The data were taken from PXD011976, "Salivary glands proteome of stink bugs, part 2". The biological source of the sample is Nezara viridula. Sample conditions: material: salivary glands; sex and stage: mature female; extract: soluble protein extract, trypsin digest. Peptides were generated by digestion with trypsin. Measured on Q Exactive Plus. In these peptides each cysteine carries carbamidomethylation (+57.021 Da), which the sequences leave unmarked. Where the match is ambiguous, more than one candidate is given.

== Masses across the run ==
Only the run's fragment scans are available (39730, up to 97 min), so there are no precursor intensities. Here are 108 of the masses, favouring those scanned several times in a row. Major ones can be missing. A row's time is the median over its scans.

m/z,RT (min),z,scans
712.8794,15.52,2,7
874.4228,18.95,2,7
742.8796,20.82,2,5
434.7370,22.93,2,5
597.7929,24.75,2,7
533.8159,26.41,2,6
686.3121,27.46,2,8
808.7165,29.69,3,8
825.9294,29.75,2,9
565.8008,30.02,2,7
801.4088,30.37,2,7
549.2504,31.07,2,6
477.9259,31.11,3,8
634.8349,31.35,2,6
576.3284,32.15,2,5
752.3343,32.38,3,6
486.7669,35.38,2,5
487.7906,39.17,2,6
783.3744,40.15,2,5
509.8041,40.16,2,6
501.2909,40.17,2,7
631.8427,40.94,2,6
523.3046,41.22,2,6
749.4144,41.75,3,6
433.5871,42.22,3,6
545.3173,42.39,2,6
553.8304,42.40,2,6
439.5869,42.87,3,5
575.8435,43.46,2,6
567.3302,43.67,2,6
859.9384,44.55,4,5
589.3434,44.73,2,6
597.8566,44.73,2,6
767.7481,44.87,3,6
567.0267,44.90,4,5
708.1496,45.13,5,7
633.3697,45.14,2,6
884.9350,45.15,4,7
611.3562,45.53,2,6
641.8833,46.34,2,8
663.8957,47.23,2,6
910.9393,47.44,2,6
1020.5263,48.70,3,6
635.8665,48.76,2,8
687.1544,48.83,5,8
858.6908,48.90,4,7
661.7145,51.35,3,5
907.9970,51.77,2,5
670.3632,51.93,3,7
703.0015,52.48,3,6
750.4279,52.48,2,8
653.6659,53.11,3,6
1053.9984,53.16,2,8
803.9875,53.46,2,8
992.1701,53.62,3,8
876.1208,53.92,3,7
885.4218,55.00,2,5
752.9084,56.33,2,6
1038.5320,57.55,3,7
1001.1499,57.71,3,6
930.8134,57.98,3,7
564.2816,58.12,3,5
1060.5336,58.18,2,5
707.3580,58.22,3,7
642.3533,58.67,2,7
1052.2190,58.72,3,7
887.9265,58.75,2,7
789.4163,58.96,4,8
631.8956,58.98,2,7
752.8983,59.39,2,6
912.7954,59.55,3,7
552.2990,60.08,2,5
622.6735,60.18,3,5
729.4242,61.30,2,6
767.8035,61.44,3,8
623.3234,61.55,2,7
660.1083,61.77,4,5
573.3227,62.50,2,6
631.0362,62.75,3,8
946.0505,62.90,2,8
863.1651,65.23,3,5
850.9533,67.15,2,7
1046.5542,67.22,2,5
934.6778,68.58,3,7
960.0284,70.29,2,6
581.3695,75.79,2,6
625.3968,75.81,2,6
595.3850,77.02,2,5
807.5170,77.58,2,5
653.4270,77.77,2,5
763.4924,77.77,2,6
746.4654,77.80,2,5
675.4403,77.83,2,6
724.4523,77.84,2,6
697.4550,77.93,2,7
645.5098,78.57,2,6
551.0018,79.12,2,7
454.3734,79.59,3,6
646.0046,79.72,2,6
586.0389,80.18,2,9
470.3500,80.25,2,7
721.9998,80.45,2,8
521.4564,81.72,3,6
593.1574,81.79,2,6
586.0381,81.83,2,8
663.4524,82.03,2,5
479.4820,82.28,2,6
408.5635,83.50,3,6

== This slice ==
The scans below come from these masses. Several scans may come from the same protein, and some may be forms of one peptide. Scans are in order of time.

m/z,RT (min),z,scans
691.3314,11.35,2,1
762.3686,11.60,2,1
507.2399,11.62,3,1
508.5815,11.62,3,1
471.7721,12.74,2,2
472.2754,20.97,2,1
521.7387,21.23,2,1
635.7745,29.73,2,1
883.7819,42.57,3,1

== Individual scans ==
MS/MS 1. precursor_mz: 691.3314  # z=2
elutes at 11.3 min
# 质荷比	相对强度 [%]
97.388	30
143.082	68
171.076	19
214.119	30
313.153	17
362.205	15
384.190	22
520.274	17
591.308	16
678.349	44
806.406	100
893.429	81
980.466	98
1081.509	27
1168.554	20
Explained peaks: y(4) 362.21; y(6) +SA 520.27; y(7) +A 591.31; y(8) +S 678.35; y(10) +GA 806.41; y(11) +S 893.43; y(12) +S 980.47; y(13) +T 1081.51; y(14) +S 1168.55; b(2) +AA 143.08; b(3) +A 214.12; b(5)-H2O 384.19
Match: AAASTSSGASASASGAK (0.99)
Source protein: Large ribosomal subunit protein uL23 N-terminal domain-containing protein (NEZAVI_LOCUS8782, A0A9P0HC75)

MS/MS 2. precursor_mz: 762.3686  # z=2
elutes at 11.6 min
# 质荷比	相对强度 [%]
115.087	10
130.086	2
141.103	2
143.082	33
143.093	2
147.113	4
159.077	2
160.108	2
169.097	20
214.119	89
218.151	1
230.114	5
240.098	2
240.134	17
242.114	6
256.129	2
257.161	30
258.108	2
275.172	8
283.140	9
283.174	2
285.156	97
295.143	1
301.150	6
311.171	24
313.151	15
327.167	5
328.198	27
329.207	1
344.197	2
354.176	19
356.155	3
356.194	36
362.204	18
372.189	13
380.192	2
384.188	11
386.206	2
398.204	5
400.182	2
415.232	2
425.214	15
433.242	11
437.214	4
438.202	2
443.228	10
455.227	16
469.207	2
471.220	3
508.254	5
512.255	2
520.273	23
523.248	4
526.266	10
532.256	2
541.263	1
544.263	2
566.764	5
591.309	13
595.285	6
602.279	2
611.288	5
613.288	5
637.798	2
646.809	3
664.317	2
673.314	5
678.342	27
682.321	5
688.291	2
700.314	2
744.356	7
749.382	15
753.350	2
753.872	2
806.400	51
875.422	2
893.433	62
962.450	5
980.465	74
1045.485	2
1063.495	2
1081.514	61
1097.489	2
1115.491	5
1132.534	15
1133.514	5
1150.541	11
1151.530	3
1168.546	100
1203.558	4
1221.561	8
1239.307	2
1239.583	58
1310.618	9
Relative to scan 1, this peptide measures about 142.07 Da heavier. The peaks in common include scan 1's y(6), y(7), y(8), y(10), y(11), y(12), y(13) and y(14).
Explained peaks: y(1) +K 147.11; y(2) +A 218.15; y(3) +G 275.17; y(4) +S 362.20; y(5) +A 433.24; y(6) +S 520.27; y(7) +A 591.31; y(8) +S 678.34; y(9) +A 749.38; y(10) +G 806.40; y(11) +S 893.43; y(12) +S 980.47; y(13) +T 1081.51; y(13) 2+ 541.26; y(14) +S 1168.55; y(15) +A 1239.58; y(16) +A 1310.62; b(2) +AA 143.08; b(3) +A 214.12; b(4) +A 285.16; b(5) +A 356.19; b(6) +S 443.23; y(1)-NH3 130.09; y(3)-H2O 257.16; y(4)-H2O 344.20; y(5)-H2O 415.23; y(11)-H2O 875.42; y(12)-H2O 962.45; y(13)-H2O 1063.50; y(13)-H2O 2+ 532.26; y(14)-H2O 1150.54; y(14)-NH3 1151.53; y(15)-H2O 2+ 611.29; y(16)-H2O 2+ 646.81; y(17)-H2O 2+ 682.32; b(6)-H2O 425.21; b(7)-H2O 526.27; a(2) 115.09; a(5) 328.20; internal AS 159.08; internal AAS 230.11; internal AAAS 301.15
Match: AAAAASTSSGASASASGAK (0.99)
Source protein: Large ribosomal subunit protein uL23 N-terminal domain-containing protein (NEZAVI_LOCUS8782, A0A9P0HC75)

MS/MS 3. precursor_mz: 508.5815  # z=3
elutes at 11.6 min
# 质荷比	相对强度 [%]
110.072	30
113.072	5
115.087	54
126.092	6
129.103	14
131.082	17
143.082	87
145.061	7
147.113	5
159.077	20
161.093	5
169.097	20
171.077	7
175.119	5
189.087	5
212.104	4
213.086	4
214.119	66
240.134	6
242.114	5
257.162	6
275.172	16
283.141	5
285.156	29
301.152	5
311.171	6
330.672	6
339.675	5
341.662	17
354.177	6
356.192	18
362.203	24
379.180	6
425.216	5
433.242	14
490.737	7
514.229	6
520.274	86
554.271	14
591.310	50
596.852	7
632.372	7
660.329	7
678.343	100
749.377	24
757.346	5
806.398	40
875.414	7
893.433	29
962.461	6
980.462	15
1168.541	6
The same neutral mass as scan 2, in a different charge state and at about the same time. Shared peaks include that scan's y(6), y(7), y(8), y(9), y(10), y(11), y(12) and y(14).
Explained peaks: y(1) +K 147.11; y(3) +GA 275.17; y(4) +S 362.20; y(5) +A 433.24; y(6) +S 520.27; y(7) +A 591.31; y(8) +S 678.34; y(8) 2+ 339.68; y(9) +A 749.38; y(10) +G 806.40; y(11) +S 893.43; y(12) +S 980.46; y(12) 2+ 490.74; y(14) +ST 1168.54; b(2) +AA 143.08; b(3) +A 214.12; b(4) +A 285.16; b(5) +A 356.19; y(1)-H2O 129.10; y(3)-H2O 257.16; y(8)-H2O 660.33; y(8)-H2O 2+ 330.67; y(11)-H2O 875.41; y(12)-H2O 962.46; b(6)-H2O 425.22; b(10)-H2O 757.35; a(2) 115.09; internal AS-CO 131.08; internal SG 145.06; internal AS 159.08; internal ST-CO 161.09; internal ST-H2O 171.08; internal ST 189.09; internal AAAS 301.15
Match: AAAAASTSSGASASASGAK (0.99)
Source protein: Large ribosomal subunit protein uL23 N-terminal domain-containing protein (NEZAVI_LOCUS8782, A0A9P0HC75)

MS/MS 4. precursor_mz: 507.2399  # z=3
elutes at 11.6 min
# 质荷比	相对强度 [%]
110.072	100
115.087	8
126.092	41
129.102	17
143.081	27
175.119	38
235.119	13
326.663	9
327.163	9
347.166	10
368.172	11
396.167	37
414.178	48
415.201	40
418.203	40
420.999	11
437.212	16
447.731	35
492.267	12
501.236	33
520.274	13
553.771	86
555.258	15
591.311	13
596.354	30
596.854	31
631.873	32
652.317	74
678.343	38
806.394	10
Explained peaks: y(1) +R 175.12; y(3) +GD 347.17; y(4) +A 418.20; y(5) +H 555.26; y(6) +P 652.32; y(6) 2+ 326.66; y(8) 2+ +KN 447.73; y(10) 2+ +PD 553.77; y(11) 3+ +H 415.20; b(3) +EFH 414.18; b(3)-H2O 396.17; precursor-H2O 3+ 501.24; internal HP 235.12; Imm-H 110.07
Match: EFHPDKNPHAGDR (0.99)
Source protein: Heat shock protein 40 (NEZAVI_LOCUS240, A0A9P0E0H2)

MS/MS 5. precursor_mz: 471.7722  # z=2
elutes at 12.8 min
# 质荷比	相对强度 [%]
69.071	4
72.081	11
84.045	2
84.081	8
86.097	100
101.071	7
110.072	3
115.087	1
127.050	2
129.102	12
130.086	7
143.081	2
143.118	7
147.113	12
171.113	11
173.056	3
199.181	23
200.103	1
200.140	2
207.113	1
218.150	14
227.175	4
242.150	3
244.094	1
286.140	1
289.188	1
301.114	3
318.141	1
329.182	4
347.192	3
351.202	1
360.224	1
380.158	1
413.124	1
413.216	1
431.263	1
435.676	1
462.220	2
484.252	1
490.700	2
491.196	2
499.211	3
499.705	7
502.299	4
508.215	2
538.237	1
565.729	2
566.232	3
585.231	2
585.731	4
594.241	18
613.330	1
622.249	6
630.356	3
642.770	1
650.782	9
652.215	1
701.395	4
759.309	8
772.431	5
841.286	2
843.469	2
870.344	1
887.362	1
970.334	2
Explained peaks: y(1) +K 147.11; y(2) +A 218.15; y(3) +A 289.19; y(4) +A 360.22; y(5) +A 431.26; y(6) +A 502.30; y(7) +Q 630.36; y(8) +A 701.40; y(8) 2+ 351.20; y(9) +A 772.43; y(10) +A 843.47; b(2) +VA 171.11; b(3) +A 242.15; y(1)-H2O 129.10; y(1)-NH3 130.09; y(2)-H2O 200.14; y(7)-NH3 613.33; a(2) 143.12; Imm-V 72.08; Imm-Q-NH3 84.05; Imm-K-NH3 84.08; Imm-Q 101.07
Match: VAAAQAAAAAK (0.99)
Source protein: Large ribosomal subunit protein uL23 N-terminal domain-containing protein (NEZAVI_LOCUS8782, A0A9P0HC75)

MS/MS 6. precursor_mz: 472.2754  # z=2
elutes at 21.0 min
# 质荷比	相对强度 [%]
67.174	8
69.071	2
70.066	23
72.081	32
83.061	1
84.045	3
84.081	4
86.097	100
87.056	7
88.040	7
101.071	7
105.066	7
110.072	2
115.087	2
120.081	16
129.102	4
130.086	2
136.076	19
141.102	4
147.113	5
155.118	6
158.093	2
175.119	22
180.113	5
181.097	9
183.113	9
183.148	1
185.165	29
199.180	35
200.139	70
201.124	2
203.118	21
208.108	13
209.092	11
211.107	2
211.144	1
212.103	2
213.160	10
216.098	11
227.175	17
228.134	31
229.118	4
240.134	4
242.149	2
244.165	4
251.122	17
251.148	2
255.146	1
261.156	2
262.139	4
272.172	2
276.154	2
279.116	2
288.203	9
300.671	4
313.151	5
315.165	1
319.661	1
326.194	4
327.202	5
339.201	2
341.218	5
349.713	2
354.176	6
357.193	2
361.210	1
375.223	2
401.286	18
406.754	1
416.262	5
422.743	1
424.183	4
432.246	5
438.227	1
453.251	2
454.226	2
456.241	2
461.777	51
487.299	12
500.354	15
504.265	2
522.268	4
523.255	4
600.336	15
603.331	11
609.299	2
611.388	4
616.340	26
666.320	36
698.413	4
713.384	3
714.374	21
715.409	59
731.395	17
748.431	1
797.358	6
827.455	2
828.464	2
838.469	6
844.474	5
Explained peaks: y(1) +K 147.11; y(2) +E 276.15; y(3) +V 375.22; y(4) +E 504.27; y(5) +V 603.33; y(6) +Q 731.40; y(7) +L 844.47; y(7) 2+ 422.74; b(2) +VL 213.16; b(3) +Q 341.22; y(1)-H2O 129.10; y(1)-NH3 130.09; y(6)-H2O 713.38; y(6)-H2O 2+ 357.19; y(7)-NH3 827.46; a(2) 185.17; internal QVEV 456.24; Imm-V 72.08; Imm-E-H2O 84.05; Imm-K-NH3 84.08; Imm-L/I 86.10; Imm-Q 101.07
Match: VLQVEVEK (0.99)
Source protein: Heat shock protein 40 (NEZAVI_LOCUS240, A0A9P0E0H2)
Probably co-isolated: FMGSSYPR [z=2] - y(1) 175.12; y(2) 272.17; b(2) 279.12; y(4) 522.27; y(5) 609.30; y(6) 666.32; y(7) 797.36

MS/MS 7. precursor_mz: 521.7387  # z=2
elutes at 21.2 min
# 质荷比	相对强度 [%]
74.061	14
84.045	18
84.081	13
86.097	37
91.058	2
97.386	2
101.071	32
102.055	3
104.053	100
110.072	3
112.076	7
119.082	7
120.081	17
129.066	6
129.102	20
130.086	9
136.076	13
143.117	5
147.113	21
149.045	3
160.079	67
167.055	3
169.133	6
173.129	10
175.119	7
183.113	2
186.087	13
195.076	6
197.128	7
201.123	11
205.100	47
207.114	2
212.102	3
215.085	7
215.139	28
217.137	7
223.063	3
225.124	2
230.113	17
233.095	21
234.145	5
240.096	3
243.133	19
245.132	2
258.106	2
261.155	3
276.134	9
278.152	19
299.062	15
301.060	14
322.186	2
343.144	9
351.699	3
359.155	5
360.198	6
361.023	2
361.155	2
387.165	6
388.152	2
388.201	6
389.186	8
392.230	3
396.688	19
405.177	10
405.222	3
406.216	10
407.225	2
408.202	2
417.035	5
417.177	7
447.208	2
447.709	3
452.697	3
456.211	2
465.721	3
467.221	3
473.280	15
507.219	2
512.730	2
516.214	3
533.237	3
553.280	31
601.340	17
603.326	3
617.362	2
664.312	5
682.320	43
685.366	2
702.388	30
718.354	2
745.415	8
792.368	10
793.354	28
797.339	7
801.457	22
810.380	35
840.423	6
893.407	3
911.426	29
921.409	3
Explained peaks: y(1) +K 147.11; y(2) +M 278.15; y(3) +Q 406.22; y(4) +F 553.28; y(5) +E 682.32; y(6) +Q 810.38; y(7) +T 911.43; y(7) 2+ 456.21; b(2) +MT 233.10; b(3) +Q 361.16; y(1)-H2O 129.10; y(1)-NH3 130.09; y(3)-H2O 388.20; y(3)-NH3 389.19; y(5)-H2O 664.31; y(6)-H2O 792.37; y(6)-NH3 793.35; y(6)-H2O 2+ 396.69; y(7)-H2O 893.41; y(7)-H2O 2+ 447.21; y(7)-NH3 2+ 447.71; b(2)-H2O 215.09; b(3)-H2O 343.14; a(2) 205.10; precursor-H2O 2+ 512.73; internal TQ-H2O 212.10; internal TQ 230.11; internal QE-H2O 240.10; internal QE 258.11; internal FQ 276.13; internal TQE 359.16; internal QEF-H2O 387.17; internal QEF 405.18; internal QEFQ 533.24; Imm-T 74.06; Imm-E-H2O 84.05; Imm-K-NH3 84.08; Imm-Q 101.07; Imm-E 102.06; Imm-M 104.05; Imm-F 120.08
Match: MTQEFQMK (0.99)
Source protein: Heat shock protein 40 (NEZAVI_LOCUS240, A0A9P0E0H2)
Probably co-isolated: EIVTQLNAR [z=2] - y(1) 175.12; b(2) 243.13; y(3) 360.20; y(4) 473.28; y(5) 601.34; y(6) 702.39; y(7) 801.46

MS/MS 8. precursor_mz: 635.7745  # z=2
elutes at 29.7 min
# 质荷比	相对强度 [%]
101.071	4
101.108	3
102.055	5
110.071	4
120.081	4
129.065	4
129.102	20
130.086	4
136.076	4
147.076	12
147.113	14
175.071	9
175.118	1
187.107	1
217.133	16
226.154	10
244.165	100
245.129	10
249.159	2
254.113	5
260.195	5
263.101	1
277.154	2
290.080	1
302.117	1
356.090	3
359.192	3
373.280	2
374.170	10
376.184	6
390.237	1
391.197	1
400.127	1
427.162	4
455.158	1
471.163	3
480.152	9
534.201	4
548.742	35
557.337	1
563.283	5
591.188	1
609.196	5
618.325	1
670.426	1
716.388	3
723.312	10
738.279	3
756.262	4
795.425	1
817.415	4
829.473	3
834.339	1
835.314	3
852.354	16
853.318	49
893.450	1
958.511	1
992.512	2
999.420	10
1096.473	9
Explained peaks: y(1) +K 147.11; y(2) +P 244.17; y(3) +D 359.19; y(5) +GF 563.28; y(6) +C 723.31; y(7) +E 852.35; y(8) +F 999.42; y(9) +P 1096.47; y(9) 2+ 548.74; b(2) +SS 175.07; y(1)-H2O 129.10; y(1)-NH3 130.09; y(2)-H2O 226.15; y(7)-H2O 834.34; b(3)-H2O 254.11; a(2) 147.08; internal PF-CO 217.13; internal PF 245.13; internal FD 263.10; internal EC 290.08; internal PFE 374.17; internal CGFD 480.15; internal PFEC 534.20; Imm-K 101.11; Imm-E 102.06; Imm-F 120.08
Match: SSPFECGFDPK (0.99)
Source protein: NADH-ubiquinone oxidoreductase chain 3 (ND3, B7S642)

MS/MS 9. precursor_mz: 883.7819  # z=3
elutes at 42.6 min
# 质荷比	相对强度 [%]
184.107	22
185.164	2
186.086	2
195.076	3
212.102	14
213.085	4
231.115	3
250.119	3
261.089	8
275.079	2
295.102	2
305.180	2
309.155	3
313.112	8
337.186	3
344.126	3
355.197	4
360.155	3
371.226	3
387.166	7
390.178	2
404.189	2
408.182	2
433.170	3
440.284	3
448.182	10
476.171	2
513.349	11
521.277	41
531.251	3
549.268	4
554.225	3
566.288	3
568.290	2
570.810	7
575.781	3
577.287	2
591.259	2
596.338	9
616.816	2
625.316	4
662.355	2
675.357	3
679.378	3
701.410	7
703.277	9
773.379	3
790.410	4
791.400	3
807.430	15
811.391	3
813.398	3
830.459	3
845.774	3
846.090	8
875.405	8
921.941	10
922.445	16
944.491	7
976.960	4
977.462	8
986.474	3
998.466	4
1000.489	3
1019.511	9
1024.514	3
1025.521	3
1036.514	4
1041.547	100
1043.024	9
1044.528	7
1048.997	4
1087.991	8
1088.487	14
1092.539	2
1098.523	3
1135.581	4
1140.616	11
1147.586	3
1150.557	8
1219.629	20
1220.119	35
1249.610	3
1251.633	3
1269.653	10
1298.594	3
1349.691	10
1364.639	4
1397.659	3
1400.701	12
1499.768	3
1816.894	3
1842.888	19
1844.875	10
Explained peaks: y(4) 513.35; y(6) +GM 701.41; y(7) +E 830.46; y(8) +N 944.49; y(9) +P 1041.55; y(9) 2+ 521.28; y(10) +V 1140.62; y(10) 2+ 570.81; y(11) +E 1269.65; y(12) +M 1400.70; y(13) +V 1499.77; y(16) +PDM 1842.89; y(16) 2+ 921.94; y(22) 2+ 1219.63; b(2) +NP 212.10; b(3) +P 309.16; b(6) +GTV 566.29; b(7) +I 679.38; b(8) +Q 807.43; b(10) +PD 1019.51; b(11) +M 1150.56; b(12) +V 1249.61; y(9)-NH3 1024.51; y(11)-H2O 1251.63; y(17)-H2O 2+ 976.96; y(17)-NH3 2+ 977.46; b(2)-NH3 195.08; b(6)-NH3 549.27; b(7)-NH3 662.36; b(8)-NH3 790.41; a(2) 184.11; internal PD 213.09; internal MV 231.12; internal ME 261.09; internal PDM 344.13; internal PGTV 355.20; internal VME 360.16; internal GTVI 371.23; internal PGTVIQ 596.34; internal PDMVME 703.28; y(16) 2+ isotope 922.45; y(9)-NH3 isotope 1025.52
Match: NPPGTVIQPDMVMEVPNEGMPIKR (0.99)
Source protein: Heat shock protein 40 (NEZAVI_LOCUS240, A0A9P0E0H2)

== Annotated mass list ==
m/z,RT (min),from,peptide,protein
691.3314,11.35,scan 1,AAASTSSGASASASGAK,Large ribosomal subunit protein uL23 N-terminal domain-containing protein (A0A9P0HC75)
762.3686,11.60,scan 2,AAAAASTSSGASASASGAK,Large ribosomal subunit protein uL23 N-terminal domain-containing protein (A0A9P0HC75)
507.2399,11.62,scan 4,EFHPDKNPHAGDR,Heat shock protein 40 (A0A9P0E0H2)
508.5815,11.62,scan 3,AAAAASTSSGASASASGAK,Large ribosomal subunit protein uL23 N-terminal domain-containing protein (A0A9P0HC75)
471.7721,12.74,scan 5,VAAAQAAAAAK,Large ribosomal subunit protein uL23 N-terminal domain-containing protein (A0A9P0HC75)
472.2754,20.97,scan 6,VLQVEVEK,Heat shock protein 40 (A0A9P0E0H2)
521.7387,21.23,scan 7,MTQEFQMK,Heat shock protein 40 (A0A9P0E0H2)
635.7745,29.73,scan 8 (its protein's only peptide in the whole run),SSPFECGFDPK,ND3 (rests on one peptide)
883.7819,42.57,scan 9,NPPGTVIQPDMVMEVPNEGMPIKR,Heat shock protein 40 (A0A9P0E0H2)

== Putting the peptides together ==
- Scans 1, 2, 3 and 5: 3 peptides of Large ribosomal subunit protein uL23 N-terminal domain-containing protein (NEZAVI_LOCUS8782, A0A9P0HC75). These scans cover residues 32-50 and 71-81 of its 322 residues.
- Scans 4, 6, 7 and 9: 4 peptides of Heat shock protein 40 (NEZAVI_LOCUS240, A0A9P0E0H2). These scans cover residues 31-43, 167-174, 205-212 and 288-311 of its 399 residues.